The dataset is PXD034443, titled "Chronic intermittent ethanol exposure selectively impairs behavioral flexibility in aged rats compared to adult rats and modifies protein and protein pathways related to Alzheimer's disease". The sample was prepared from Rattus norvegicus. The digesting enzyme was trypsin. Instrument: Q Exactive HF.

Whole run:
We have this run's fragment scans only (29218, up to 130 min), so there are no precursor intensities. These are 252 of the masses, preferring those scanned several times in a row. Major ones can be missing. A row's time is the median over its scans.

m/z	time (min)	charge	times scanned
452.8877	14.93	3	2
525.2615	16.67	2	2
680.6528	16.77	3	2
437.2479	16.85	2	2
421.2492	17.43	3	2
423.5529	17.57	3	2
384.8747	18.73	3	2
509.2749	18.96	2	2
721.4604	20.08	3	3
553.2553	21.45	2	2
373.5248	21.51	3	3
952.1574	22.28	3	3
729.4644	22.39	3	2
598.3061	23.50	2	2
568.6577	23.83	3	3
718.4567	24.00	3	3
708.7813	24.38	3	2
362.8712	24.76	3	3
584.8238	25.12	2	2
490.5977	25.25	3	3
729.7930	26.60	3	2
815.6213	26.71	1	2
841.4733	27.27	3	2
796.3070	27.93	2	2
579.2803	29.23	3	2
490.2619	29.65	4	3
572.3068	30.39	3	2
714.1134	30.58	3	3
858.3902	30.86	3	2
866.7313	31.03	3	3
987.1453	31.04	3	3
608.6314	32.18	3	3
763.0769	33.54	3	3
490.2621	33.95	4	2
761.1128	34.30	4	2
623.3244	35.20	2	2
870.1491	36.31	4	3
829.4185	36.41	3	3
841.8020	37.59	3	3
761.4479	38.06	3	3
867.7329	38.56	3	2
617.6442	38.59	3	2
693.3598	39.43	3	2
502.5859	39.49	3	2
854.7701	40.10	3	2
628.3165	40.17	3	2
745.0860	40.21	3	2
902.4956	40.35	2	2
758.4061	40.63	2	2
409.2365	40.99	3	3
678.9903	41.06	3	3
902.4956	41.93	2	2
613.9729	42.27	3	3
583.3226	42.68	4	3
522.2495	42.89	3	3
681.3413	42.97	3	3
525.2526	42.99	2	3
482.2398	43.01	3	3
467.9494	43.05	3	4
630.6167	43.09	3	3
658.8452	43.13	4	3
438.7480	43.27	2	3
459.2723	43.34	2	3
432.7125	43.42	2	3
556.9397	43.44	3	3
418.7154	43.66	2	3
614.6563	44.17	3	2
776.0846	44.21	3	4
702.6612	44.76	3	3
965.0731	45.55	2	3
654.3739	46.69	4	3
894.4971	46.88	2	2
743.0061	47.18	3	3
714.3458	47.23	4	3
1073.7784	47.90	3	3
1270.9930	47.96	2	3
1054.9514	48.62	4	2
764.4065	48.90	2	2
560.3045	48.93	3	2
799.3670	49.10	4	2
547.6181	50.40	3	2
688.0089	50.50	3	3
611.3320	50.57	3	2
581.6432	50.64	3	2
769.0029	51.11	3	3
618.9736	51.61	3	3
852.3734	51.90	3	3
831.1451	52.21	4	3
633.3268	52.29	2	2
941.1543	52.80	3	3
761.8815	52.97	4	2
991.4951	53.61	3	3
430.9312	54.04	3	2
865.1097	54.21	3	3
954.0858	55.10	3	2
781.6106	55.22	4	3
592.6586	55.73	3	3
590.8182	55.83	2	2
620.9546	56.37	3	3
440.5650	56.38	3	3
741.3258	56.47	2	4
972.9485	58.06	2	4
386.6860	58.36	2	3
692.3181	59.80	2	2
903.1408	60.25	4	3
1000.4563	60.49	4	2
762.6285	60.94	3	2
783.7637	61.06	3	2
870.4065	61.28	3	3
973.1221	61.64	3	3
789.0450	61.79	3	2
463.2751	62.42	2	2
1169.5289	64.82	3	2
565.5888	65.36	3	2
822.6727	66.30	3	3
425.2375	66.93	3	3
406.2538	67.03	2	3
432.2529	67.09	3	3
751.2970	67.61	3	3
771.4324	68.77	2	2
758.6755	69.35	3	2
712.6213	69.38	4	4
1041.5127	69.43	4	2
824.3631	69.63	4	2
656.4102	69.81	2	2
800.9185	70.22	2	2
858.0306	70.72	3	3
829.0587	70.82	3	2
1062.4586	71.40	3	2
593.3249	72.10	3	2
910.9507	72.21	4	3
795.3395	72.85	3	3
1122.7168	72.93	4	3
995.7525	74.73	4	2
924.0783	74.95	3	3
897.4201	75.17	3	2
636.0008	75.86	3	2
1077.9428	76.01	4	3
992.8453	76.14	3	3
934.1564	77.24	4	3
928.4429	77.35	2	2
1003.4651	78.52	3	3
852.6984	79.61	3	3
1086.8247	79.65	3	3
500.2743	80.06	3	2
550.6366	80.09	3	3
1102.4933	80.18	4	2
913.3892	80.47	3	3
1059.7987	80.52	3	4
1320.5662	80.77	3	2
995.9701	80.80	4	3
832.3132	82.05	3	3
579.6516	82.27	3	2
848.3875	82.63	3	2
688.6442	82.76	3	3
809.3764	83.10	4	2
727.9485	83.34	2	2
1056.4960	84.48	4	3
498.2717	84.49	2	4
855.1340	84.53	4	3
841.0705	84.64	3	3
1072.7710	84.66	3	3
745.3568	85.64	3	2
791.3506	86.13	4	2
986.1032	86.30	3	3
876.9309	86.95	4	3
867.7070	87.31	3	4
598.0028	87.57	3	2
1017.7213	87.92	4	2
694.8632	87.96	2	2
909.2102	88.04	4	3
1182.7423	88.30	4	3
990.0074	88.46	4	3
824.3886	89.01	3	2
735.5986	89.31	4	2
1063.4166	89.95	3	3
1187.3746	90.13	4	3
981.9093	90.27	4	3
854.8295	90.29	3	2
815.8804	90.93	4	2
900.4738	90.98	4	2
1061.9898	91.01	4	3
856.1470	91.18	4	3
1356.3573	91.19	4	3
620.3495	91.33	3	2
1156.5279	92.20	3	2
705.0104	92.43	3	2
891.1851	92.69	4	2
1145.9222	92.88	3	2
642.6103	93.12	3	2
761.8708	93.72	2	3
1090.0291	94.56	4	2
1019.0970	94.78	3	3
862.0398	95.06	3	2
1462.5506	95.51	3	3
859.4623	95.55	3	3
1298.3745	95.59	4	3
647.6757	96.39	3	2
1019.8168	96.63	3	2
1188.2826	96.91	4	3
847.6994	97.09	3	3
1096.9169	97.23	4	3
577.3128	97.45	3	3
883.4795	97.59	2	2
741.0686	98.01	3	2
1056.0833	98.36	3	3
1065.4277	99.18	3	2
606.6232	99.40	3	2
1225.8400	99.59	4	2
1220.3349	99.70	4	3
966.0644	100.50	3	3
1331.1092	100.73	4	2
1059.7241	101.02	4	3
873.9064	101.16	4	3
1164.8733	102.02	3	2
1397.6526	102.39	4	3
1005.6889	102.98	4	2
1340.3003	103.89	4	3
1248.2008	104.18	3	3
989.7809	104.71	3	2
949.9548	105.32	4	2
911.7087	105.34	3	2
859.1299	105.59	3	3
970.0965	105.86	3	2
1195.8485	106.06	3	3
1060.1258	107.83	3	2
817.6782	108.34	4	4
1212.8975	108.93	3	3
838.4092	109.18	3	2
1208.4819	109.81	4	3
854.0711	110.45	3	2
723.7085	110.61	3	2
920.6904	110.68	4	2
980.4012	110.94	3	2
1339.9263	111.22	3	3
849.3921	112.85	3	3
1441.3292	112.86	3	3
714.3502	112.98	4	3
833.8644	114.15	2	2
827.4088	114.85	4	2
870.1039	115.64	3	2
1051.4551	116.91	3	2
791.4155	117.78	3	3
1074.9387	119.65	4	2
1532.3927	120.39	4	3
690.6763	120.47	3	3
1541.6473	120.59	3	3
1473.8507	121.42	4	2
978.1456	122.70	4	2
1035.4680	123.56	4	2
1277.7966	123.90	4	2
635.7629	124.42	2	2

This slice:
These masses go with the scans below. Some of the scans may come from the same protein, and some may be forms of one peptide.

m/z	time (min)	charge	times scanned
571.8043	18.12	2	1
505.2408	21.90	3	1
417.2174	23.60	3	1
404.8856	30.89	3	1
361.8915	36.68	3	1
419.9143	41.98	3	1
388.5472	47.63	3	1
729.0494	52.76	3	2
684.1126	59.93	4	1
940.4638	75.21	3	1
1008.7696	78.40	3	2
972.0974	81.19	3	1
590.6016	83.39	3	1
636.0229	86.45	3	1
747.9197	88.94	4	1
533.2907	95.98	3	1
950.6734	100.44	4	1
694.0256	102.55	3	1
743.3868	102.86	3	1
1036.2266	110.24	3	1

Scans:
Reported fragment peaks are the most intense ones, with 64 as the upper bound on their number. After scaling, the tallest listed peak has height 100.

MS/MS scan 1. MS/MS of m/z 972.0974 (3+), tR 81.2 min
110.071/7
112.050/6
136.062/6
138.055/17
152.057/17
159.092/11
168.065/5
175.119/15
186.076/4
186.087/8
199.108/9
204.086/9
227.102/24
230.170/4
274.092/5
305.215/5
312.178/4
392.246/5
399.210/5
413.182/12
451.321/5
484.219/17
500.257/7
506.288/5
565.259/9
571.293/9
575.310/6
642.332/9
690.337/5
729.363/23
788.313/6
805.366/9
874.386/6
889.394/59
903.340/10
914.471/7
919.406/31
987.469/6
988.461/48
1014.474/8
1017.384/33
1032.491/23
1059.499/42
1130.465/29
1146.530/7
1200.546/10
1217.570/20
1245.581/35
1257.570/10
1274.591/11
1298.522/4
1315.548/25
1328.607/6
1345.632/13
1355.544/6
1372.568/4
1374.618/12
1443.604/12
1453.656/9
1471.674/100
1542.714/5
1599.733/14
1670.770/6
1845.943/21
Top hit: (tmtpro)-SNS(ph)DN(deam)NLNAGAPEWAVC(cam)SAATSHR (high)
What each peak is:
110.071/7 imm. H
112.050/6 ?
136.062/6 ?
138.055/17 ?
152.057/17 ?
159.092/11 imm. W
168.065/5 ?
175.119/15 y1
186.076/4 ?
186.087/8 int NA
199.108/9 int PE-CO
204.086/9 ?
227.102/24 int PE
230.170/4 ?
274.092/5 ?
305.215/5 cleaved tag
312.178/4 y2
392.246/5 b1
399.210/5 y3
413.182/12 int PEW
451.321/5 ?
484.219/17 int APEW
500.257/7 y4
506.288/5 b2
565.259/9 ?
571.293/9 y5
575.310/6 b3-H3PO4
642.332/9 y6
690.337/5 b4-H3PO4
729.363/23 y7
788.313/6 b4
805.366/9 b5-H3PO4
874.386/6 ?
889.394/59 y8
903.340/10 b5
914.471/7 ?
919.406/31 b6-H3PO4
987.469/6 ?
988.461/48 y9
1014.474/8 ?
1017.384/33 b6
1032.491/23 b7-H3PO4
1059.499/42 y10
1130.465/29 b7
1146.530/7 b8-H3PO4
1200.546/10 ?
1217.570/20 b9-H3PO4
1245.581/35 y11
1257.570/10 ?
1274.591/11 b10-H3PO4
1298.522/4 b9-NH3
1315.548/25 b9
1328.607/6 ?
1345.632/13 b11-H3PO4
1355.544/6 b10-NH3
1372.568/4 b10
1374.618/12 y12
1443.604/12 b11
1453.656/9 y13-H2O
1471.674/100 y13
1542.714/5 y14
1599.733/14 y15
1670.770/6 y16
1845.943/21 ?

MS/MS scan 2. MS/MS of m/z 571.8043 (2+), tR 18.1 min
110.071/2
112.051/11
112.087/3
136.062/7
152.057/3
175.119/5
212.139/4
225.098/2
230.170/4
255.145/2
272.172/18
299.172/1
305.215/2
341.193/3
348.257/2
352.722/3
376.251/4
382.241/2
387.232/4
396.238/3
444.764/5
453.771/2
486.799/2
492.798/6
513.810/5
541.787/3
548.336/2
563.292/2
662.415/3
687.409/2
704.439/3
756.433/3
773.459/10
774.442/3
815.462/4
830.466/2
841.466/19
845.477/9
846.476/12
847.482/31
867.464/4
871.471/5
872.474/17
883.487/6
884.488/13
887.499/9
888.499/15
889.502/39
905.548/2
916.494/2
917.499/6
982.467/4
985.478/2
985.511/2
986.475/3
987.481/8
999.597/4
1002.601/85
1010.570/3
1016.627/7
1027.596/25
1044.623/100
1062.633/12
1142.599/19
Top hit: (tmtpro)-AATRS(ph)PR (high)
What each peak is:
110.071/2 ?
112.051/11 ?
112.087/3 imm. R-NH3
136.062/7 ?
152.057/3 ?
175.119/5 y1
212.139/4 ?
225.098/2 ?
230.170/4 ?
255.145/2 y2-NH3
272.172/18 y2
299.172/1 ?
305.215/2 cleaved tag
341.193/3 y3-H3PO4
348.257/2 a1
352.722/3 b4++
376.251/4 b1
382.241/2 ?
387.232/4 b5-H3PO4++
396.238/3 ?
444.764/5 ?
453.771/2 ?
486.799/2 ?
492.798/6 ?
513.810/5 ?
541.787/3 ?
548.336/2 b3
563.292/2 precursor-NH3++
662.415/3 ?
687.409/2 b4-NH3
704.439/3 b4
756.433/3 ?
773.459/10 b5-H3PO4
774.442/3 ?
815.462/4 ?
830.466/2 ?
841.466/19 ?
845.477/9 ?
846.476/12 ?
847.482/31 ?
867.464/4 ?
871.471/5 ?
872.474/17 ?
883.487/6 ?
884.488/13 ?
887.499/9 ?
888.499/15 ?
889.502/39 ?
905.548/2 ?
916.494/2 ?
917.499/6 ?
982.467/4 ?
985.478/2 ?
985.511/2 ?
986.475/3 ?
987.481/8 ?
999.597/4 ?
1002.601/85 ?
1010.570/3 ?
1016.627/7 ?
1027.596/25 ?
1044.623/100 ?
1062.633/12 ?
1142.599/19 precursor

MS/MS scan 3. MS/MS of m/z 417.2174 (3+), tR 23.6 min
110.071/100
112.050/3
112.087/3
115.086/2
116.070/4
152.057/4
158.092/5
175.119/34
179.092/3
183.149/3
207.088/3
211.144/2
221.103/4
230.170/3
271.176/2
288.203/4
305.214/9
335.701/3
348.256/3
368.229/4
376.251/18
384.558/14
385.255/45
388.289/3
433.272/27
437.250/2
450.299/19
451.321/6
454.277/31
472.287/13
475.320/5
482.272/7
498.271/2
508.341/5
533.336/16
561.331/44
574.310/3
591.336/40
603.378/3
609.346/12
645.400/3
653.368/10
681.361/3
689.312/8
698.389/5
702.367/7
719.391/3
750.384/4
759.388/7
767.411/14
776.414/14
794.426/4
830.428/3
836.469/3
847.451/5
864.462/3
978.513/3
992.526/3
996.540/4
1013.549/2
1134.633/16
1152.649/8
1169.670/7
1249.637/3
Top hit: (tmtpro)-AGQHS(ph)PLR (very high)
What each peak is:
110.071/100 imm. H
112.050/3 ?
112.087/3 imm. R-NH3
115.086/2 ?
116.070/4 ?
152.057/4 ?
158.092/5 y1-NH3
175.119/34 y1
179.092/3 ?
183.149/3 int PL-CO
207.088/3 ?
211.144/2 int PL
221.103/4 ?
230.170/3 ?
271.176/2 y2-NH3
288.203/4 y2
305.214/9 cleaved tag
335.701/3 ?
348.256/3 a1
368.229/4 y3-NH3
376.251/18 b1
384.558/14 precursor-H3PO4+++
385.255/45 y3
388.289/3 ?
433.272/27 b2
437.250/2 ?
450.299/19 ?
451.321/6 ?
454.277/31 y4-H3PO4
472.287/13 ?
475.320/5 ?
482.272/7 ?
498.271/2 ?
508.341/5 ?
533.336/16 a3
561.331/44 b3
574.310/3 ?
591.336/40 y5-H3PO4
603.378/3 ?
609.346/12 ?
645.400/3 ?
653.368/10 ?
681.361/3 b4-NH3
689.312/8 y5
698.389/5 b4
702.367/7 ?
719.391/3 y6-H3PO4
750.384/4 ?
759.388/7 ?
767.411/14 b5-H3PO4
776.414/14 y7-H3PO4
794.426/4 ?
830.428/3 ?
836.469/3 ?
847.451/5 ?
864.462/3 b6-H3PO4
978.513/3 ?
992.526/3 ?
996.540/4 ?
1013.549/2 ?
1134.633/16 ?
1152.649/8 ?
1169.670/7 ?
1249.637/3 precursor

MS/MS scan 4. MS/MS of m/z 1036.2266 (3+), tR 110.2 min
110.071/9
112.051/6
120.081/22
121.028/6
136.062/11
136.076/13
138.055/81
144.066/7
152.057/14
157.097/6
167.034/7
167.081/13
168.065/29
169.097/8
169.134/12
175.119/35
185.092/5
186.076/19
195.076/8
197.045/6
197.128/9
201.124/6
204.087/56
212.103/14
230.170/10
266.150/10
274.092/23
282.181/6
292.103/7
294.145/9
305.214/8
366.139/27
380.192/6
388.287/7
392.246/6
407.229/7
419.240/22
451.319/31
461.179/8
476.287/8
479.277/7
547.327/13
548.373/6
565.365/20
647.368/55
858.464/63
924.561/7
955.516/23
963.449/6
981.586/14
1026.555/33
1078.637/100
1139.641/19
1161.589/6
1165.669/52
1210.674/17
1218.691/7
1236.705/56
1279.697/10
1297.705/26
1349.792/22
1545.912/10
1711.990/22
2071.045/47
Top hit: (tmtpro)-SSPAPNPALASPS(ph)PVLASPGPAQLQLVR (very high)
What each peak is:
110.071/9 ?
112.051/6 ?
120.081/22 ?
121.028/6 ?
136.062/11 ?
136.076/13 ?
138.055/81 ?
144.066/7 ?
152.057/14 ?
157.097/6 int SP-CO
167.034/7 ?
167.081/13 int SP-H2O
168.065/29 ?
169.097/8 int PA
169.134/12 int PV-CO
175.119/35 y1
185.092/5 int SP
186.076/19 ?
195.076/8 ?
197.045/6 ?
197.128/9 int PV
201.124/6 ?
204.087/56 ?
212.103/14 int PN
230.170/10 ?
266.150/10 int PAP
274.092/23 ?
282.181/6 int PAL
292.103/7 ?
294.145/9 ?
305.214/8 cleaved tag
366.139/27 ?
380.192/6 int PAPN
388.287/7 ?
392.246/6 b1
407.229/7 ?
419.240/22 ?
451.319/31 ?
461.179/8 int PS(ph)PV
476.287/8 ?
479.277/7 b2
547.327/13 ?
548.373/6 ?
565.365/20 ?
647.368/55 b4
858.464/63 b6
924.561/7 y8
955.516/23 b7
963.449/6 ?
981.586/14 y9
1026.555/33 b8
1078.637/100 y10
1139.641/19 b9
1161.589/6 ?
1165.669/52 y11
1210.674/17 b10
1218.691/7 y12-H2O
1236.705/56 y12
1279.697/10 b11-H2O
1297.705/26 b11
1349.792/22 y13
1545.912/10 y15
1711.990/22 y17-H3PO4
2071.045/47 ?

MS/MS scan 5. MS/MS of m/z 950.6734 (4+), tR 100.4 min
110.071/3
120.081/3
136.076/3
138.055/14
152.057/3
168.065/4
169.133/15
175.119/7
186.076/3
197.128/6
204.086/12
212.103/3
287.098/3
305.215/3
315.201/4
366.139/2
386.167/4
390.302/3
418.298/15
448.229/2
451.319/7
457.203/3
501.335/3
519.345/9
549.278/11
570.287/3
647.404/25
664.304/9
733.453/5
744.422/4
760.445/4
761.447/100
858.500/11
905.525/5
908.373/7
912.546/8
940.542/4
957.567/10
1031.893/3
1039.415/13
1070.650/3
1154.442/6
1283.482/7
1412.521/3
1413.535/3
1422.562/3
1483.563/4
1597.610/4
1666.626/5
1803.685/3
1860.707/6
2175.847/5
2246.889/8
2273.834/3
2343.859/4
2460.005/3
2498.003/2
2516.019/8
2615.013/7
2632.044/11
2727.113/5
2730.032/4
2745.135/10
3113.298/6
Top hit: (tmtpro)-ITQNPVIN(deam)GNVALSDGHS(ph)NAEEDMEDDTSWR (moderate) / (tmtpro)-ITQNPVINGN(deam)VALSDGHS(ph)NAEEDMEDDTSWR (very low)
What each peak is, taking the likeliest candidate:
110.071/3 imm. H
120.081/3 ?
136.076/3 ?
138.055/14 ?
152.057/3 ?
168.065/4 ?
169.133/15 int PV-CO
175.119/7 y1
186.076/3 ?
197.128/6 int PV
204.086/12 ?
212.103/3 int NP
287.098/3 int N(deam)GN
305.215/3 cleaved tag
315.201/4 ?
366.139/2 ?
386.167/4 int N(deam)GNV
390.302/3 a1
418.298/15 b1
448.229/2 y3
451.319/7 ?
457.203/3 ?
501.335/3 b2-H2O
519.345/9 b2
549.278/11 y4
570.287/3 ?
647.404/25 b3
664.304/9 y5
733.453/5 a4
744.422/4 b4-NH3
760.445/4 ?
761.447/100 b4
858.500/11 b5
905.525/5 ?
908.373/7 y7
912.546/8 ?
940.542/4 b6-NH3
957.567/10 b6
1031.893/3 y18-H3PO4++
1039.415/13 y8
1070.650/3 b7
1154.442/6 y9
1283.482/7 y10
1412.521/3 y11
1413.535/3 y25-NH3++
1422.562/3 ?
1483.563/4 y12
1597.610/4 y13
1666.626/5 y14-H3PO4
1803.685/3 y15-H3PO4
1860.707/6 y16-H3PO4
2175.847/5 y19-H3PO4
2246.889/8 y20-H3PO4
2273.834/3 y19
2343.859/4 ?
2460.005/3 y22-H3PO4
2498.003/2 ?
2516.019/8 ?
2615.013/7 y23
2632.044/11 y24-H3PO4
2727.113/5 ?
2730.032/4 y24
2745.135/10 y25-H3PO4
3113.298/6 ?

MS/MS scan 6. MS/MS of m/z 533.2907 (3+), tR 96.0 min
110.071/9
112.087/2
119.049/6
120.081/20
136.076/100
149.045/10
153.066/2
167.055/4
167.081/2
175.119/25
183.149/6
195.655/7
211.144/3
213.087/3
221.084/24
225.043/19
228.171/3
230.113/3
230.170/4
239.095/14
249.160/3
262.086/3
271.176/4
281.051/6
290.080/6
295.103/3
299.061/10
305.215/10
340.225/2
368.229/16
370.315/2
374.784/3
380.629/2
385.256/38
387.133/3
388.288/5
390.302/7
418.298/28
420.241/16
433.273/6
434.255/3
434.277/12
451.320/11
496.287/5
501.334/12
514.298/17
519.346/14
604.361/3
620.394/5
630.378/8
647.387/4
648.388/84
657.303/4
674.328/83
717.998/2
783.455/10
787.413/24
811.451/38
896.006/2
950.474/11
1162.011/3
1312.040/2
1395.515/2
Top hit: (tmtpro)-ITEYLC(cam)EPLR (very high)
What each peak is:
110.071/9 ?
112.087/2 imm. R-NH3
119.049/6 ?
120.081/20 ?
136.076/100 imm. Y
149.045/10 ?
153.066/2 ?
167.055/4 ?
167.081/2 ?
175.119/25 y1
183.149/6 int PL-CO
195.655/7 ?
211.144/3 int PL
213.087/3 ?
221.084/24 ?
225.043/19 ?
228.171/3 ?
230.113/3 ?
230.170/4 ?
239.095/14 ?
249.160/3 ?
262.086/3 int C(cam)E-CO
271.176/4 y2-NH3
281.051/6 ?
290.080/6 int C(cam)E
295.103/3 ?
299.061/10 ?
305.215/10 cleaved tag
340.225/2 ?
368.229/16 y3-NH3
370.315/2 ?
374.784/3 ?
380.629/2 ?
385.256/38 y3
387.133/3 int C(cam)EP
388.288/5 ?
390.302/7 a1
418.298/28 b1
420.241/16 ?
433.273/6 ?
434.255/3 ?
434.277/12 ?
451.320/11 ?
496.287/5 y4-H2O
501.334/12 b2-H2O
514.298/17 y4
519.346/14 b2
604.361/3 ?
620.394/5 a3
630.378/8 b3-H2O
647.387/4 ?
648.388/84 b3
657.303/4 y5-NH3
674.328/83 y5
717.998/2 ?
783.455/10 a4
787.413/24 y6
811.451/38 b4
896.006/2 ?
950.474/11 y7
1162.011/3 ?
1312.040/2 ?
1395.515/2 ?

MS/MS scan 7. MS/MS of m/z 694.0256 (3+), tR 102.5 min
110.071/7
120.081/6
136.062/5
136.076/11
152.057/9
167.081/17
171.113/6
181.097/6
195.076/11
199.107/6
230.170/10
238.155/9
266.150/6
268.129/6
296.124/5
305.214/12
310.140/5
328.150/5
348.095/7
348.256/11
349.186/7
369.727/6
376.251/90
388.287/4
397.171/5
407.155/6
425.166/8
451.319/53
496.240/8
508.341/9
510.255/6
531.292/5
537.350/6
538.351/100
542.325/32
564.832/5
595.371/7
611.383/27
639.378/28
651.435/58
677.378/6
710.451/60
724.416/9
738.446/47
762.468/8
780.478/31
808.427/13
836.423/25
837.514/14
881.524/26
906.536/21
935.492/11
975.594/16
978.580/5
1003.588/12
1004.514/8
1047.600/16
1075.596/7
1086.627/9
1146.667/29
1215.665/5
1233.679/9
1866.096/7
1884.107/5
Top hit: (tmtpro)-APS(ph)PVVS(ph)PTELSK(tmtpro) (very high)
What each peak is:
110.071/7 ?
120.081/6 ?
136.062/5 ?
136.076/11 ?
152.057/9 ?
167.081/17 ?
171.113/6 int PT-CO
181.097/6 int PT-H2O
195.076/11 ?
199.107/6 int PT
230.170/10 ?
238.155/9 ?
266.150/6 ?
268.129/6 ?
296.124/5 ?
305.214/12 cleaved tag
310.140/5 int PTE-H2O
328.150/5 int PTE
348.095/7 ?
348.256/11 a1
349.186/7 ?
369.727/6 ?
376.251/90 b1
388.287/4 ?
397.171/5 ?
407.155/6 ?
425.166/8 ?
451.319/53 y1
496.240/8 ?
508.341/9 ?
510.255/6 ?
531.292/5 ?
537.350/6 ?
538.351/100 y2
542.325/32 b3-H3PO4
564.832/5 ?
595.371/7 ?
611.383/27 ?
639.378/28 b4-H3PO4
651.435/58 y3
677.378/6 ?
710.451/60 ?
724.416/9 ?
738.446/47 b5-H3PO4
762.468/8 y4-H2O
780.478/31 y4
808.427/13 a5
836.423/25 b5
837.514/14 b6-H3PO4
881.524/26 y5
906.536/21 ?
935.492/11 b6
975.594/16 ?
978.580/5 y6
1003.588/12 ?
1004.514/8 b7-H3PO4
1047.600/16 y7-H3PO4
1075.596/7 ?
1086.627/9 ?
1146.667/29 y8-H3PO4
1215.665/5 ?
1233.679/9 ?
1866.096/7 ?
1884.107/5 ?

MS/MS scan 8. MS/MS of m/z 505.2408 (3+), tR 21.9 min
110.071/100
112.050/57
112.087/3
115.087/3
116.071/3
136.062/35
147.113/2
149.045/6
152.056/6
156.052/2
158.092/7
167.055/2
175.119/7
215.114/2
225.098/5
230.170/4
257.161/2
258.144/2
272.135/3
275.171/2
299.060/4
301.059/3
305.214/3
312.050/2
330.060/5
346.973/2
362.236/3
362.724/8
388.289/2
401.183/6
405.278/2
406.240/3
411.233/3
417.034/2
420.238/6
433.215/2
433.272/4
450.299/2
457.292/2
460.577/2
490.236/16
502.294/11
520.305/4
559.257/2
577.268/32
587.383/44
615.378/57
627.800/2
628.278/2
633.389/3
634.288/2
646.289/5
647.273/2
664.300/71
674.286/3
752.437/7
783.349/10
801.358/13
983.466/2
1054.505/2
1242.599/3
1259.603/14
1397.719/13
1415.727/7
Top hit: (tmtpro)-GAS(ph)LHSSGGSGGR (very high)
What each peak is:
110.071/100 imm. H
112.050/57 ?
112.087/3 imm. R-NH3
115.087/3 ?
116.071/3 ?
136.062/35 ?
147.113/2 ?
149.045/6 ?
152.056/6 ?
156.052/2 ?
158.092/7 y1-NH3
167.055/2 ?
175.119/7 y1
215.114/2 y2-NH3
225.098/5 int HS
230.170/4 ?
257.161/2 ?
258.144/2 ?
272.135/3 y3-NH3
275.171/2 ?
299.060/4 ?
301.059/3 ?
305.214/3 cleaved tag
312.050/2 ?
330.060/5 ?
346.973/2 ?
362.236/3 b1
362.724/8 ?
388.289/2 ?
401.183/6 y9++
405.278/2 a2
406.240/3 ?
411.233/3 ?
417.034/2 ?
420.238/6 b6-H3PO4++
433.215/2 y5
433.272/4 b2
450.299/2 ?
457.292/2 ?
460.577/2 ?
490.236/16 y6
502.294/11 b3-H3PO4
520.305/4 ?
559.257/2 y7-H2O
577.268/32 y7
587.383/44 ?
615.378/57 b4-H3PO4
627.800/2 ?
628.278/2 ?
633.389/3 ?
634.288/2 ?
646.289/5 y8-H2O
647.273/2 y8-NH3
664.300/71 y8
674.286/3 ?
752.437/7 b5-H3PO4
783.349/10 y9-H2O
801.358/13 y9
983.466/2 y11-H3PO4
1054.505/2 y12-H3PO4
1242.599/3 ?
1259.603/14 ?
1397.719/13 ?
1415.727/7 ?

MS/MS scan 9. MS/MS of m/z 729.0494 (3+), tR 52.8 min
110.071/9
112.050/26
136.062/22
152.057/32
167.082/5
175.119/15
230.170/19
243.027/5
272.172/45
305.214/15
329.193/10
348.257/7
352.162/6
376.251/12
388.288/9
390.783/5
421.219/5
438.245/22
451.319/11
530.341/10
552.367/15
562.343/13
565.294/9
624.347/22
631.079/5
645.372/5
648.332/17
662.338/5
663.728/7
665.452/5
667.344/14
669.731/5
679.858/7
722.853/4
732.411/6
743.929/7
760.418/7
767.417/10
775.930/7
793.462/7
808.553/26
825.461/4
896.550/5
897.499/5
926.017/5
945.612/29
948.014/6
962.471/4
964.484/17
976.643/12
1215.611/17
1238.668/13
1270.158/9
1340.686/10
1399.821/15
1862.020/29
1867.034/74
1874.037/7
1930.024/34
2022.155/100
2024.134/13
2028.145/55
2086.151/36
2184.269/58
Top hit: (tmtpro)-AK(tmtpro)PAM(ox)PQDSVPS(ph)PR (very high)
What each peak is:
110.071/9 ?
112.050/26 ?
136.062/22 ?
152.057/32 ?
167.082/5 ?
175.119/15 y1
230.170/19 ?
243.027/5 ?
272.172/45 y2
305.214/15 cleaved tag
329.193/10 ?
348.257/7 a1
352.162/6 ?
376.251/12 b1
388.288/9 ?
390.783/5 ?
421.219/5 ?
438.245/22 y4-H3PO4
451.319/11 ?
530.341/10 ?
552.367/15 ?
562.343/13 b5++
565.294/9 ?
624.347/22 y6-H3PO4
631.079/5 ?
645.372/5 ?
648.332/17 ?
662.338/5 ?
663.728/7 ?
665.452/5 ?
667.344/14 ?
669.731/5 ?
679.858/7 ?
722.853/4 ?
732.411/6 b8++
743.929/7 ?
760.418/7 ?
767.417/10 b9-NH3++
775.930/7 b9++
793.462/7 ?
808.553/26 b2
825.461/4 b10++
896.550/5 ?
897.499/5 ?
926.017/5 ?
945.612/29 ?
948.014/6 ?
962.471/4 ?
964.484/17 y9-H3PO4
976.643/12 b4
1215.611/17 ?
1238.668/13 ?
1270.158/9 ?
1340.686/10 ?
1399.821/15 b8-CH4SO
1862.020/29 ?
1867.034/74 ?
1874.037/7 ?
1930.024/34 ?
2022.155/100 ?
2024.134/13 ?
2028.145/55 ?
2086.151/36 ?
2184.269/58 ?

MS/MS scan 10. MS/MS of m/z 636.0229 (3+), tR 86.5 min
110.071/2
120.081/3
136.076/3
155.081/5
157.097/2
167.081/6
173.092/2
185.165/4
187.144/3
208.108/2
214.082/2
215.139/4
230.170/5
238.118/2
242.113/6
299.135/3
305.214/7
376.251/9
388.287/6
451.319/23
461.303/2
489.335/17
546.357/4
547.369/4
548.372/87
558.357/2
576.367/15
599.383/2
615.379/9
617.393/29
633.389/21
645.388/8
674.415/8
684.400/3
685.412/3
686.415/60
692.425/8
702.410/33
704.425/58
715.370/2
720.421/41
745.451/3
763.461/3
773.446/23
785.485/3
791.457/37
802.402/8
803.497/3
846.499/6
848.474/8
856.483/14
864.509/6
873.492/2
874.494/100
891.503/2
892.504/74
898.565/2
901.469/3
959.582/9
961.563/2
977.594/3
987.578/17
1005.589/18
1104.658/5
Top hit: (tmtpro)-ALSGSATLVSS(ph)PK(tmtpro) (very high)
What each peak is:
110.071/2 ?
120.081/3 ?
136.076/3 ?
155.081/5 int AT-H2O
157.097/2 ?
167.081/6 ?
173.092/2 int AT
185.165/4 ?
187.144/3 int TL-CO
208.108/2 ?
214.082/2 ?
215.139/4 int TL
230.170/5 ?
238.118/2 ?
242.113/6 ?
299.135/3 ?
305.214/7 cleaved tag
376.251/9 b1
388.287/6 ?
451.319/23 y1
461.303/2 ?
489.335/17 b2
546.357/4 ?
547.369/4 ?
548.372/87 y2
558.357/2 b3-H2O
576.367/15 b3
599.383/2 ?
615.379/9 b4-H2O
617.393/29 y3-H3PO4
633.389/21 b4
645.388/8 ?
674.415/8 ?
684.400/3 ?
685.412/3 ?
686.415/60 ?
692.425/8 a5
702.410/33 b5-H2O
704.425/58 y4-H3PO4
715.370/2 y3
720.421/41 b5
745.451/3 ?
763.461/3 a6
773.446/23 b6-H2O
785.485/3 ?
791.457/37 b6
802.402/8 y4
803.497/3 y5-H3PO4
846.499/6 ?
848.474/8 ?
856.483/14 ?
864.509/6 a7
873.492/2 ?
874.494/100 b7-H2O
891.503/2 ?
892.504/74 b7
898.565/2 ?
901.469/3 y5
959.582/9 ?
961.563/2 ?
977.594/3 a8
987.578/17 b8-H2O
1005.589/18 b8
1104.658/5 b9

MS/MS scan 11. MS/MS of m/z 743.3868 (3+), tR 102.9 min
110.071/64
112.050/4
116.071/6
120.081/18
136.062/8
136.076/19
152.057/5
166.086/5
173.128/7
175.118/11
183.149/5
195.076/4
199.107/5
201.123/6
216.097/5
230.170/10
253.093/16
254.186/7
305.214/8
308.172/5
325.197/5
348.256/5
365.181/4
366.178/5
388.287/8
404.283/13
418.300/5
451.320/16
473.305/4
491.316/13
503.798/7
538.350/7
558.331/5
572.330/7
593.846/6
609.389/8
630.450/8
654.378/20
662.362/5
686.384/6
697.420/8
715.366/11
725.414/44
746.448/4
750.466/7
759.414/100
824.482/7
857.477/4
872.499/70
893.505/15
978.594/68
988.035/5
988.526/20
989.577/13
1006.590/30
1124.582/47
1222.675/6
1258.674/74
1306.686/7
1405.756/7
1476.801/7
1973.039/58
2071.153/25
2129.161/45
Top hit: (tmtpro)-VSYAVS(ph)LHDLPARPTAF (very high)
What each peak is:
110.071/64 imm. H
112.050/4 ?
116.071/6 ?
120.081/18 imm. F
136.062/8 ?
136.076/19 imm. Y
152.057/5 ?
166.086/5 y1
173.128/7 ?
175.118/11 ?
183.149/5 ?
195.076/4 ?
199.107/5 int PT
201.123/6 ?
216.097/5 ?
230.170/10 ?
253.093/16 int HD
254.186/7 ?
305.214/8 cleaved tag
308.172/5 ?
325.197/5 int PAR
348.256/5 ?
365.181/4 ?
366.178/5 int LHD
388.287/8 ?
404.283/13 b1
418.300/5 ?
451.320/16 ?
473.305/4 b2-H2O
491.316/13 b2
503.798/7 ?
538.350/7 ?
558.331/5 ?
572.330/7 b8-H3PO4++
593.846/6 ?
609.389/8 ?
630.450/8 ?
654.378/20 b3
662.362/5 y6
686.384/6 b10-H3PO4++
697.420/8 a4
715.366/11 ?
725.414/44 b4
746.448/4 ?
750.466/7 ?
759.414/100 y7
824.482/7 b5
857.477/4 ?
872.499/70 y8
893.505/15 b6-H3PO4
978.594/68 ?
988.035/5 ?
988.526/20 ?
989.577/13 ?
1006.590/30 b7-H3PO4
1124.582/47 y10
1222.675/6 ?
1258.674/74 b9-H3PO4
1306.686/7 y12-H3PO4
1405.756/7 y13-H3PO4
1476.801/7 y14-H3PO4
1973.039/58 ?
2071.153/25 ?
2129.161/45 ?

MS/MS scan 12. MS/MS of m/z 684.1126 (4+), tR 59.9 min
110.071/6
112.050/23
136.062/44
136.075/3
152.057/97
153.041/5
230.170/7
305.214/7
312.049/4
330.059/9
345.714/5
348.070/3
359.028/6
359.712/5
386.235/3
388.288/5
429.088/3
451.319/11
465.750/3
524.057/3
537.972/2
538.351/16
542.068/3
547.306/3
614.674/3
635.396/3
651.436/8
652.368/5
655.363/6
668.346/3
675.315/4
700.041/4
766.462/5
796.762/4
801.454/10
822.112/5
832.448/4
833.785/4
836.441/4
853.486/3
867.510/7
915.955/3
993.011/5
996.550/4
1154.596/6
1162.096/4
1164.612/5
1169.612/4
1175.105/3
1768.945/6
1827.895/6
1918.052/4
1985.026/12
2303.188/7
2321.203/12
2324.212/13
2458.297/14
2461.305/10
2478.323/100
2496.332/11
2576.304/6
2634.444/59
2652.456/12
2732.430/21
Top hit: (tmtpro)-RQET(ph)ENK(tmtpro)YETDLSK(tmtpro) (high)
What each peak is:
110.071/6 ?
112.050/23 ?
136.062/44 ?
136.075/3 imm. Y
152.057/97 ?
153.041/5 ?
230.170/7 ?
305.214/7 cleaved tag
312.049/4 ?
330.059/9 ?
345.714/5 ?
348.070/3 ?
359.028/6 ?
359.712/5 b3++
386.235/3 ?
388.288/5 ?
429.088/3 ?
451.319/11 y1
465.750/3 b5-H3PO4++
524.057/3 ?
537.972/2 ?
538.351/16 y2
542.068/3 ?
547.306/3 ?
614.674/3 ?
635.396/3 ?
651.436/8 y3
652.368/5 ?
655.363/6 ?
668.346/3 ?
675.315/4 ?
700.041/4 ?
766.462/5 y4
796.762/4 ?
801.454/10 b4-H3PO4
822.112/5 ?
832.448/4 ?
833.785/4 ?
836.441/4 ?
853.486/3 y9++
867.510/7 y5
915.955/3 ?
993.011/5 b11-H3PO4++
996.550/4 y6
1154.596/6 ?
1162.096/4 ?
1164.612/5 ?
1169.612/4 ?
1175.105/3 ?
1768.945/6 b9-H3PO4
1827.895/6 ?
1918.052/4 y11-H3PO4
1985.026/12 b11-H3PO4
2303.188/7 ?
2321.203/12 ?
2324.212/13 ?
2458.297/14 ?
2461.305/10 ?
2478.323/100 ?
2496.332/11 ?
2576.304/6 ?
2634.444/59 ?
2652.456/12 ?
2732.430/21 ?

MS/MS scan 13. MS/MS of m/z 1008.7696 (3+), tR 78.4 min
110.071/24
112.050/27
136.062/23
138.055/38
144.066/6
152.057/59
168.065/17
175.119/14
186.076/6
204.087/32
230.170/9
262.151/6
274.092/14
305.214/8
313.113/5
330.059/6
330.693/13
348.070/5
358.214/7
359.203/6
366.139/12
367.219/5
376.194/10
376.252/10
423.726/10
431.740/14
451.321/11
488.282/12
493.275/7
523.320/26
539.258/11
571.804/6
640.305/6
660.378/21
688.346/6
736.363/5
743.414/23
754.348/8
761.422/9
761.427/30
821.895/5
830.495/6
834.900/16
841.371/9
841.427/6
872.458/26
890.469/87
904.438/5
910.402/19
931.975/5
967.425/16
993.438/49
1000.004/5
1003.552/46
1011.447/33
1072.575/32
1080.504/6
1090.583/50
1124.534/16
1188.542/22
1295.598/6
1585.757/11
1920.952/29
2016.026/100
Top hit: (tmtpro)-AFHTEISSS(ph)ENNTLTS(ph)SNTYNSR (low) / (tmtpro)-AFHTEISS(ph)SENNTLTS(ph)SNTYNSR (very low) / (tmtpro)-AFHTEISSS(ph)ENNTLTSS(ph)NTYNSR (very low)
What each peak is, taking the likeliest candidate:
110.071/24 imm. H
112.050/27 ?
136.062/23 ?
138.055/38 ?
144.066/6 ?
152.057/59 ?
168.065/17 ?
175.119/14 y1
186.076/6 ?
204.087/32 ?
230.170/9 ?
262.151/6 y2
274.092/14 ?
305.214/8 cleaved tag
313.113/5 ?
330.059/6 ?
330.693/13 b3++
348.070/5 ?
358.214/7 ?
359.203/6 ?
366.139/12 ?
367.219/5 ?
376.194/10 y3
376.252/10 b1
423.726/10 ?
431.740/14 ?
451.321/11 ?
488.282/12 ?
493.275/7 b6-H2O++
523.320/26 b2
539.258/11 y4
571.804/6 ?
640.305/6 y5
660.378/21 b3
688.346/6 b10-H3PO4++
736.363/5 ?
743.414/23 b4-H2O
754.348/8 y6
761.422/9 ?
761.427/30 b4
821.895/5 ?
830.495/6 ?
834.900/16 ?
841.371/9 ?
841.427/6 ?
872.458/26 b5-H2O
890.469/87 b5
904.438/5 ?
910.402/19 y8-H3PO4
931.975/5 ?
967.425/16 ?
993.438/49 ?
1000.004/5 ?
1003.552/46 b6
1011.447/33 y9-H3PO4
1072.575/32 b7-H2O
1080.504/6 ?
1090.583/50 b7
1124.534/16 y10-H3PO4
1188.542/22 ?
1295.598/6 ?
1585.757/11 ?
1920.952/29 ?
2016.026/100 ?

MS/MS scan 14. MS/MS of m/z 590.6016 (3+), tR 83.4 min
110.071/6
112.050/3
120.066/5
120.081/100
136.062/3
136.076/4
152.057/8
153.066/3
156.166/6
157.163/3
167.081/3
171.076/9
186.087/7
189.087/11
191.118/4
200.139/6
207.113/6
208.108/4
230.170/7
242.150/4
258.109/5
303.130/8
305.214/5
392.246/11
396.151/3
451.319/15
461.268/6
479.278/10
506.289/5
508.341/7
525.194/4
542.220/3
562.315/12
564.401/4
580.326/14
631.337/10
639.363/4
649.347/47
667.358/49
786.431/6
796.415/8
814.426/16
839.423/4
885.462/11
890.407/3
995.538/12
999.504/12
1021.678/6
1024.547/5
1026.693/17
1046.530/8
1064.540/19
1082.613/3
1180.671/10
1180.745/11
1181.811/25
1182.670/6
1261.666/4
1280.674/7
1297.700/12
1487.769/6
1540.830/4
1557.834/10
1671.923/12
Top hit: (tmtpro)-SSTSFANIQENS(ph)T (high) / (tmtpro)-SSTSFANIQENST(ph) (very low)
What each peak is, taking the likeliest candidate:
110.071/6 ?
112.050/3 ?
120.066/5 y1
120.081/100 imm. F
136.062/3 ?
136.076/4 ?
152.057/8 ?
153.066/3 ?
156.166/6 ?
157.163/3 ?
167.081/3 ?
171.076/9 ?
186.087/7 int AN
189.087/11 y2-H3PO4
191.118/4 ?
200.139/6 ?
207.113/6 ?
208.108/4 ?
230.170/7 ?
242.150/4 int IQ
258.109/5 int QE
303.130/8 y3-H3PO4
305.214/5 cleaved tag
392.246/11 b1
396.151/3 ?
451.319/15 ?
461.268/6 b2-H2O
479.278/10 b2
506.289/5 ?
508.341/7 ?
525.194/4 ?
542.220/3 ?
562.315/12 b3-H2O
564.401/4 ?
580.326/14 b3
631.337/10 ?
639.363/4 a4
649.347/47 b4-H2O
667.358/49 b4
786.431/6 a5
796.415/8 b5-H2O
814.426/16 b5
839.423/4 ?
885.462/11 b6
890.407/3 ?
995.538/12 ?
999.504/12 b7
1021.678/6 ?
1024.547/5 ?
1026.693/17 ?
1046.530/8 ?
1064.540/19 ?
1082.613/3 ?
1180.671/10 ?
1180.745/11 ?
1181.811/25 ?
1182.670/6 ?
1261.666/4 ?
1280.674/7 ?
1297.700/12 ?
1487.769/6 ?
1540.830/4 ?
1557.834/10 ?
1671.923/12 ?

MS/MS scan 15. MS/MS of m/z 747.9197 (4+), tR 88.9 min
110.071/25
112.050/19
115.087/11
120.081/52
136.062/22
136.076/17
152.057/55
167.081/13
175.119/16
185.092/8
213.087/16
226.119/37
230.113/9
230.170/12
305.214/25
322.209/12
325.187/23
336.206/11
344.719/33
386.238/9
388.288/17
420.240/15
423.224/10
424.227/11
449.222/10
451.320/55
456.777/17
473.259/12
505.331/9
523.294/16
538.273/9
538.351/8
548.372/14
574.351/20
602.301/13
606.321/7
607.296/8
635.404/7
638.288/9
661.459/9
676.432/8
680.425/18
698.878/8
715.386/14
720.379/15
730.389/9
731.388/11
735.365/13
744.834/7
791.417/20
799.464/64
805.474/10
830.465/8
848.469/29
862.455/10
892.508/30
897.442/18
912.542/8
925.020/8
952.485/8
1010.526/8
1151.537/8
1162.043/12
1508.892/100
Top hit: (tmtpro)-SLS(ph)PQLLQQTPSK(tmtpro)PDGATK(tmtpro) (very high)
What each peak is:
110.071/25 ?
112.050/19 ?
115.087/11 ?
120.081/52 ?
136.062/22 ?
136.076/17 ?
152.057/55 ?
167.081/13 ?
175.119/16 ?
185.092/8 ?
213.087/16 ?
226.119/37 ?
230.113/9 int GAT
230.170/12 ?
305.214/25 cleaved tag
322.209/12 ?
325.187/23 ?
336.206/11 ?
344.719/33 ?
386.238/9 ?
388.288/17 ?
420.240/15 ?
423.224/10 ?
424.227/11 ?
449.222/10 ?
451.320/55 y1
456.777/17 ?
473.259/12 ?
505.331/9 b2
523.294/16 ?
538.273/9 ?
538.351/8 ?
548.372/14 ?
574.351/20 b3-H3PO4
602.301/13 ?
606.321/7 ?
607.296/8 ?
635.404/7 ?
638.288/9 ?
661.459/9 ?
676.432/8 ?
680.425/18 y4
698.878/8 ?
715.386/14 ?
720.379/15 ?
730.389/9 ?
731.388/11 ?
735.365/13 ?
744.834/7 ?
791.417/20 ?
799.464/64 b5-H3PO4
805.474/10 y10++
830.465/8 ?
848.469/29 ?
862.455/10 ?
892.508/30 y6
897.442/18 b5
912.542/8 b6-H3PO4
925.020/8 y12-NH3++
952.485/8 ?
1010.526/8 b6
1151.537/8 ?
1162.043/12 ?
1508.892/100 y9

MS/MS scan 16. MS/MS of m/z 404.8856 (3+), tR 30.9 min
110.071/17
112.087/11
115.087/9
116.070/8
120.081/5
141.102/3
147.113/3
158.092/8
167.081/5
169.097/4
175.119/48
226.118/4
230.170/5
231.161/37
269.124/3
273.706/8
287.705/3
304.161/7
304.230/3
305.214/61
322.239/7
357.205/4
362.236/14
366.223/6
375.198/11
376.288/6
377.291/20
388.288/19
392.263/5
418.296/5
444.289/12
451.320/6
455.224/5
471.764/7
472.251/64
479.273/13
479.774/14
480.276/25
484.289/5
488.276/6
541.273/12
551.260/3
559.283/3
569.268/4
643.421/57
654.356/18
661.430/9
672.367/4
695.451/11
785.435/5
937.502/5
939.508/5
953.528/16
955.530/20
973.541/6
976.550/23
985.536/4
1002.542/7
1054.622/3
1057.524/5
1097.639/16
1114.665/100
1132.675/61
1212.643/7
Top hit: (tmtpro)-RLS(ph)PAER (very high)
What each peak is:
110.071/17 ?
112.087/11 imm. R-NH3
115.087/9 ?
116.070/8 ?
120.081/5 ?
141.102/3 ?
147.113/3 ?
158.092/8 y1-NH3
167.081/5 ?
169.097/4 ?
175.119/48 y1
226.118/4 ?
230.170/5 ?
231.161/37 b1++
269.124/3 ?
273.706/8 ?
287.705/3 b2++
304.161/7 y2
304.230/3 ?
305.214/61 cleaved tag
322.239/7 ?
357.205/4 ?
362.236/14 ?
366.223/6 ?
375.198/11 y3
376.288/6 ?
377.291/20 ?
388.288/19 ?
392.263/5 ?
418.296/5 ?
444.289/12 ?
451.320/6 ?
455.224/5 y4-NH3
471.764/7 ?
472.251/64 y4
479.273/13 ?
479.774/14 ?
480.276/25 ?
484.289/5 ?
488.276/6 ?
541.273/12 y5-H3PO4
551.260/3 ?
559.283/3 ?
569.268/4 ?
643.421/57 b3-H3PO4
654.356/18 y6-H3PO4
661.430/9 ?
672.367/4 ?
695.451/11 ?
785.435/5 ?
937.502/5 ?
939.508/5 ?
953.528/16 ?
955.530/20 ?
973.541/6 ?
976.550/23 ?
985.536/4 ?
1002.542/7 ?
1054.622/3 ?
1057.524/5 ?
1097.639/16 ?
1114.665/100 ?
1132.675/61 ?
1212.643/7 precursor

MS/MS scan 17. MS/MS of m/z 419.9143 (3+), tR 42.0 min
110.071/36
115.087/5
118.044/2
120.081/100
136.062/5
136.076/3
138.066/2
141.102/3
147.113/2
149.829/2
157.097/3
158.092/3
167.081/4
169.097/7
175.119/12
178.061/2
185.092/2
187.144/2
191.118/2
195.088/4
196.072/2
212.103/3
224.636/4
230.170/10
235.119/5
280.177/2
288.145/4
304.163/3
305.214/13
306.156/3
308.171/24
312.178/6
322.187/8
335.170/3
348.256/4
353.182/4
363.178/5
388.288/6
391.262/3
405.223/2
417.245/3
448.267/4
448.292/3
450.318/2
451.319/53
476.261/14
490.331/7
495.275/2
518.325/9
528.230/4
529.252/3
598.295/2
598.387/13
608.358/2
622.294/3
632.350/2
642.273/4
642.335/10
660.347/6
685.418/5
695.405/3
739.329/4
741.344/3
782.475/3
Top hit: IGHPAPSFK(tmtpro) (very high)
What each peak is:
110.071/36 imm. H
115.087/5 ?
118.044/2 ?
120.081/100 imm. F
136.062/5 ?
136.076/3 ?
138.066/2 ?
141.102/3 int PA-CO
147.113/2 ?
149.829/2 ?
157.097/3 int PS-CO
158.092/3 ?
167.081/4 int PS-H2O
169.097/7 int PA
175.119/12 ?
178.061/2 ?
185.092/2 int PS
187.144/2 ?
191.118/2 ?
195.088/4 int GH
196.072/2 ?
212.103/3 ?
224.636/4 ?
230.170/10 ?
235.119/5 int HP
280.177/2 a3
288.145/4 ?
304.163/3 ?
305.214/13 cleaved tag
306.156/3 int HPA
308.171/24 b3
312.178/6 ?
322.187/8 ?
335.170/3 ?
348.256/4 ?
353.182/4 int PAPS
363.178/5 int GHPA
388.288/6 ?
391.262/3 ?
405.223/2 b4
417.245/3 ?
448.267/4 a5
448.292/3 ?
450.318/2 ?
451.319/53 y1
476.261/14 b5
490.331/7 ?
495.275/2 ?
518.325/9 ?
528.230/4 ?
529.252/3 ?
598.295/2 ?
598.387/13 y2
608.358/2 ?
622.294/3 ?
632.350/2 a7
642.273/4 ?
642.335/10 b7-H2O
660.347/6 b7
685.418/5 y3
695.405/3 ?
739.329/4 ?
741.344/3 ?
782.475/3 y4

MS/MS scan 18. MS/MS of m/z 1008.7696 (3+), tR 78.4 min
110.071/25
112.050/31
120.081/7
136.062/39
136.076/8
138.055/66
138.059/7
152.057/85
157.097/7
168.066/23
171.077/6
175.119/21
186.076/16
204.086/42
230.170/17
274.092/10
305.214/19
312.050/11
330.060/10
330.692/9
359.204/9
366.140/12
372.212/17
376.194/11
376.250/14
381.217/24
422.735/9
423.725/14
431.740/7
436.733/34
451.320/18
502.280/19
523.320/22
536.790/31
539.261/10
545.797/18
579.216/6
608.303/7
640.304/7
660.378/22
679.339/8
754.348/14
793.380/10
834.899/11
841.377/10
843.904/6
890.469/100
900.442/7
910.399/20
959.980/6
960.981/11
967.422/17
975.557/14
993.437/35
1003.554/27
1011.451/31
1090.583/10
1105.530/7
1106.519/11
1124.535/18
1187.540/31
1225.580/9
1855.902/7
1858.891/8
Top hit: (tmtpro)-AFHTEISSS(ph)ENNTLTS(ph)SNTYNSR (low) / (tmtpro)-AFHTEISS(ph)SENNTLTS(ph)SNTYNSR (very low) / (tmtpro)-AFHTEISSS(ph)ENNTLTSS(ph)NTYNSR (very low)
What each peak is, taking the likeliest candidate:
110.071/25 imm. H
112.050/31 ?
120.081/7 imm. F
136.062/39 ?
136.076/8 imm. Y
138.055/66 ?
138.059/7 ?
152.057/85 ?
157.097/7 ?
168.066/23 ?
171.077/6 ?
175.119/21 y1
186.076/16 ?
204.086/42 ?
230.170/17 ?
274.092/10 ?
305.214/19 cleaved tag
312.050/11 ?
330.060/10 ?
330.692/9 b3++
359.204/9 ?
366.140/12 ?
372.212/17 b4-H2O++
376.194/11 y3
376.250/14 b1
381.217/24 b4++
422.735/9 ?
423.725/14 ?
431.740/7 ?
436.733/34 b5-H2O++
451.320/18 ?
502.280/19 b6++
523.320/22 b2
536.790/31 b7-H2O++
539.261/10 y4
545.797/18 b7++
579.216/6 ?
608.303/7 ?
640.304/7 y5
660.378/22 b3
679.339/8 ?
754.348/14 y6
793.380/10 ?
834.899/11 ?
841.377/10 y7
843.904/6 ?
890.469/100 b5
900.442/7 ?
910.399/20 y8-H3PO4
959.980/6 b15-H3PO4++
960.981/11 ?
967.422/17 ?
975.557/14 a6
993.437/35 ?
1003.554/27 b6
1011.451/31 y9-H3PO4
1090.583/10 b7
1105.530/7 ?
1106.519/11 ?
1124.535/18 y10-H3PO4
1187.540/31 ?
1225.580/9 y11-H3PO4
1855.902/7 ?
1858.891/8 ?

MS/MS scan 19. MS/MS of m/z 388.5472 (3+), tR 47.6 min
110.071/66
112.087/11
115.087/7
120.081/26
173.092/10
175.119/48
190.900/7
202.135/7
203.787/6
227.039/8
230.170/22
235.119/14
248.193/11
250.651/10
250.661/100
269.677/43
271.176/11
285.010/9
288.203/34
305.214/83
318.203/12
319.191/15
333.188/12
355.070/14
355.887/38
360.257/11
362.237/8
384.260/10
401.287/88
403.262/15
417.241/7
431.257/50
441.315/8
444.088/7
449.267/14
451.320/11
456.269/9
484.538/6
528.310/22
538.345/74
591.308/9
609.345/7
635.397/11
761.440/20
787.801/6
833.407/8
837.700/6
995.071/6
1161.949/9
Top hit: (tmtpro)-GS(ph)PHLLR (very high)
What each peak is:
110.071/66 imm. H
112.087/11 imm. R-NH3
115.087/7 ?
120.081/26 ?
173.092/10 ?
175.119/48 y1
190.900/7 ?
202.135/7 ?
203.787/6 ?
227.039/8 ?
230.170/22 ?
235.119/14 int PH
248.193/11 ?
250.651/10 ?
250.661/100 ?
269.677/43 y4++
271.176/11 y2-NH3
285.010/9 ?
288.203/34 y2
305.214/83 cleaved tag
318.203/12 y5++
319.191/15 ?
333.188/12 b4-H3PO4++
355.070/14 ?
355.887/38 precursor-H3PO4+++
360.257/11 ?
362.237/8 b1
384.260/10 y3-NH3
401.287/88 y3
403.262/15 ?
417.241/7 ?
431.257/50 b2-H3PO4
441.315/8 ?
444.088/7 ?
449.267/14 ?
451.320/11 ?
456.269/9 ?
484.538/6 ?
528.310/22 b3-H3PO4
538.345/74 y4
591.308/9 ?
609.345/7 ?
635.397/11 y5
761.440/20 ?
787.801/6 ?
833.407/8 ?
837.700/6 ?
995.071/6 ?
1161.949/9 ?

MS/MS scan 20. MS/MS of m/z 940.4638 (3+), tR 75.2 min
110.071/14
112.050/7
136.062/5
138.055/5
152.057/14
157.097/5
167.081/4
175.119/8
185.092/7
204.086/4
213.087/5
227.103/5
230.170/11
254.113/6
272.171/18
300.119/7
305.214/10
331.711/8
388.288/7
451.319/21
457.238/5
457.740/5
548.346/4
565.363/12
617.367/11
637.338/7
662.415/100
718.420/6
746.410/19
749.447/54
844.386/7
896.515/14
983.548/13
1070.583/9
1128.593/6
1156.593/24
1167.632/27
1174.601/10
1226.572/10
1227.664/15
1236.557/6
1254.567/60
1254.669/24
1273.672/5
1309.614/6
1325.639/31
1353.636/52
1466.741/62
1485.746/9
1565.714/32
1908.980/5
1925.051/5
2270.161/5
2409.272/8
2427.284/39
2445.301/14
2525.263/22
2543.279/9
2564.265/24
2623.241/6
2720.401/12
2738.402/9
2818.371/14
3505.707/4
Top hit: (tmtpro)-SRS(ph)EPSPEVPDSPSSFSPNK(tmtpro) (moderate) / (tmtpro)-SRSEPS(ph)PEVPDSPSSFSPNK(tmtpro) (very low)
What each peak is, taking the likeliest candidate:
110.071/14 ?
112.050/7 ?
136.062/5 ?
138.055/5 ?
152.057/14 ?
157.097/5 int PS-CO
167.081/4 int PS-H2O
175.119/8 ?
185.092/7 int PS
204.086/4 ?
213.087/5 int PD
227.103/5 int EP
230.170/11 ?
254.113/6 ?
272.171/18 ?
300.119/7 int PDS
305.214/10 cleaved tag
331.711/8 y3++
388.288/7 ?
451.319/21 y1
457.238/5 ?
457.740/5 ?
548.346/4 b2
565.363/12 y2
617.367/11 b3-H3PO4
637.338/7 ?
662.415/100 y3
718.420/6 ?
746.410/19 b4-H3PO4
749.447/54 y4
844.386/7 b4
896.515/14 y5
983.548/13 y6
1070.583/9 y7
1128.593/6 ?
1156.593/24 b8-H3PO4
1167.632/27 y8
1174.601/10 ?
1226.572/10 a8
1227.664/15 ?
1236.557/6 b8-H2O
1254.567/60 b8
1254.669/24 y9
1273.672/5 ?
1309.614/6 ?
1325.639/31 a9
1353.636/52 b9
1466.741/62 y11
1485.746/9 ?
1565.714/32 b11
1908.980/5 ?
1925.051/5 ?
2270.161/5 ?
2409.272/8 ?
2427.284/39 ?
2445.301/14 ?
2525.263/22 ?
2543.279/9 ?
2564.265/24 ?
2623.241/6 ?
2720.401/12 ?
2738.402/9 ?
2818.371/14 ?
3505.707/4 ?

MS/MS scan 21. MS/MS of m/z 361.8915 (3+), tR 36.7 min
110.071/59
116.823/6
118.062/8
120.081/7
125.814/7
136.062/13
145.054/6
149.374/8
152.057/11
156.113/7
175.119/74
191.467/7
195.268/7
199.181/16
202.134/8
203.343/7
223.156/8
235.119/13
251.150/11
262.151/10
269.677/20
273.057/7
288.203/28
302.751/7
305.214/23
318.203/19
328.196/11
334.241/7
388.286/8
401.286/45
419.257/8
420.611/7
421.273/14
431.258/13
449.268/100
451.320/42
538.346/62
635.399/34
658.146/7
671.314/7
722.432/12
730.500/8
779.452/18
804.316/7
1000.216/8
Relative to scan 19, the neutral mass is about 79.97 Da lighter. Shared peaks include scan 19's y1, y2, y3, y4, y4++, y5 and y5++.
Top hit: (tmtpro)-GSPHLLR (very high)
What each peak is:
110.071/59 imm. H
116.823/6 ?
118.062/8 ?
120.081/7 ?
125.814/7 ?
136.062/13 ?
145.054/6 ?
149.374/8 ?
152.057/11 ?
156.113/7 ?
175.119/74 y1
191.467/7 ?
195.268/7 ?
199.181/16 ?
202.134/8 ?
203.343/7 ?
223.156/8 int HL-CO
235.119/13 int PH
251.150/11 int HL
262.151/10 ?
269.677/20 y4++
273.057/7 ?
288.203/28 y2
302.751/7 ?
305.214/23 cleaved tag
318.203/19 y5++
328.196/11 ?
334.241/7 a1
388.286/8 ?
401.286/45 y3
419.257/8 ?
420.611/7 ?
421.273/14 a2
431.258/13 b2-H2O
449.268/100 b2
451.320/42 ?
538.346/62 y4
635.399/34 y5
658.146/7 ?
671.314/7 ?
722.432/12 y6
730.500/8 ?
779.452/18 ?
804.316/7 ?
1000.216/8 ?

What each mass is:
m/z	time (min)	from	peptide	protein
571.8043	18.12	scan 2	(tmtpro)-AATRS(ph)PR	Kank3
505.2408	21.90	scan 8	(tmtpro)-GAS(ph)LHSSGGSGGR	Tmcc2
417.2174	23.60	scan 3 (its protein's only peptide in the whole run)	(tmtpro)-AGQHS(ph)PLR	Senp3 (rests on one peptide)
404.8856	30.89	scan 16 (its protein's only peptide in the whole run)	(tmtpro)-RLS(ph)PAER	Etv6 (rests on one peptide)
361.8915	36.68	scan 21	(tmtpro)-GSPHLLR	Tmcc2
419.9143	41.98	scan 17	IGHPAPSFK(tmtpro)	Prdx1
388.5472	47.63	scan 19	(tmtpro)-GS(ph)PHLLR	Tmcc2
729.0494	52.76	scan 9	(tmtpro)-AK(tmtpro)PAM(ox)PQDSVPS(ph)PR	Acly
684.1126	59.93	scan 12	(tmtpro)-RQET(ph)ENK(tmtpro)YETDLSK(tmtpro)	Shank2
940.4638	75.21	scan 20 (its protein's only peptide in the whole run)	(tmtpro)-SRS(ph)EPSPEVPDSPSSFSPNK(tmtpro) (site uncertain)	Nhsl1 (rests on one peptide)
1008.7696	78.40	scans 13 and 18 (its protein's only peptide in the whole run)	(tmtpro)-AFHTEISSS(ph)ENNTLTS(ph)SNTYNSR (site uncertain)	Igsf11 (rests on one peptide)
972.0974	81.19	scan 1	(tmtpro)-SNS(ph)DN(deam)NLNAGAPEWAVC(cam)SAATSHR	Shank2
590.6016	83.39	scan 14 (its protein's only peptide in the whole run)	(tmtpro)-SSTSFANIQENS(ph)T (site uncertain)	Ostm1 (rests on one peptide)
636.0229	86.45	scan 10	(tmtpro)-ALSGSATLVSS(ph)PK(tmtpro)	Tmcc2
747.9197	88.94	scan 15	(tmtpro)-SLS(ph)PQLLQQTPSK(tmtpro)PDGATK(tmtpro)	Shank2
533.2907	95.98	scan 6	(tmtpro)-ITEYLC(cam)EPLR	Ap2b1 (or a close relative)
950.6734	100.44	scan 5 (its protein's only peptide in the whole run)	(tmtpro)-ITQNPVIN(deam)GNVALSDGHS(ph)NAEEDMEDDTSWR (uncertain)	Usp7 (rests on one peptide)
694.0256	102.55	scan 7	(tmtpro)-APS(ph)PVVS(ph)PTELSK(tmtpro)	Shank2
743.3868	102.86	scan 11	(tmtpro)-VSYAVS(ph)LHDLPARPTAF	Tmcc2
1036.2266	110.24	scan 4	(tmtpro)-SSPAPNPALASPS(ph)PVLASPGPAQLQLVR	Kank3

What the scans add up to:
- Scans 1, 7, 12 and 15: 4 peptides of SH3 and multiple ankyrin repeat domains protein 2 (Shank2, Q9QX74). These scans cover residues 41-83, 900-913 and 1332-1344 of its 1474 residues.
- Scans 2 and 4: 2 peptides of KN motif and ankyrin repeat domains 3 (Kank3, F7FCJ4). These scans cover residues 155-161 and 166-193 of its 818 residues.
- Scans 8, 10, 11, 19 and 21: 4 peptides of Transmembrane and coiled-coil domain family 2 (Tmcc2, D3ZE26). These scans cover residues 132-148, 164-176, 188-194 and 457-469 of its 706 residues.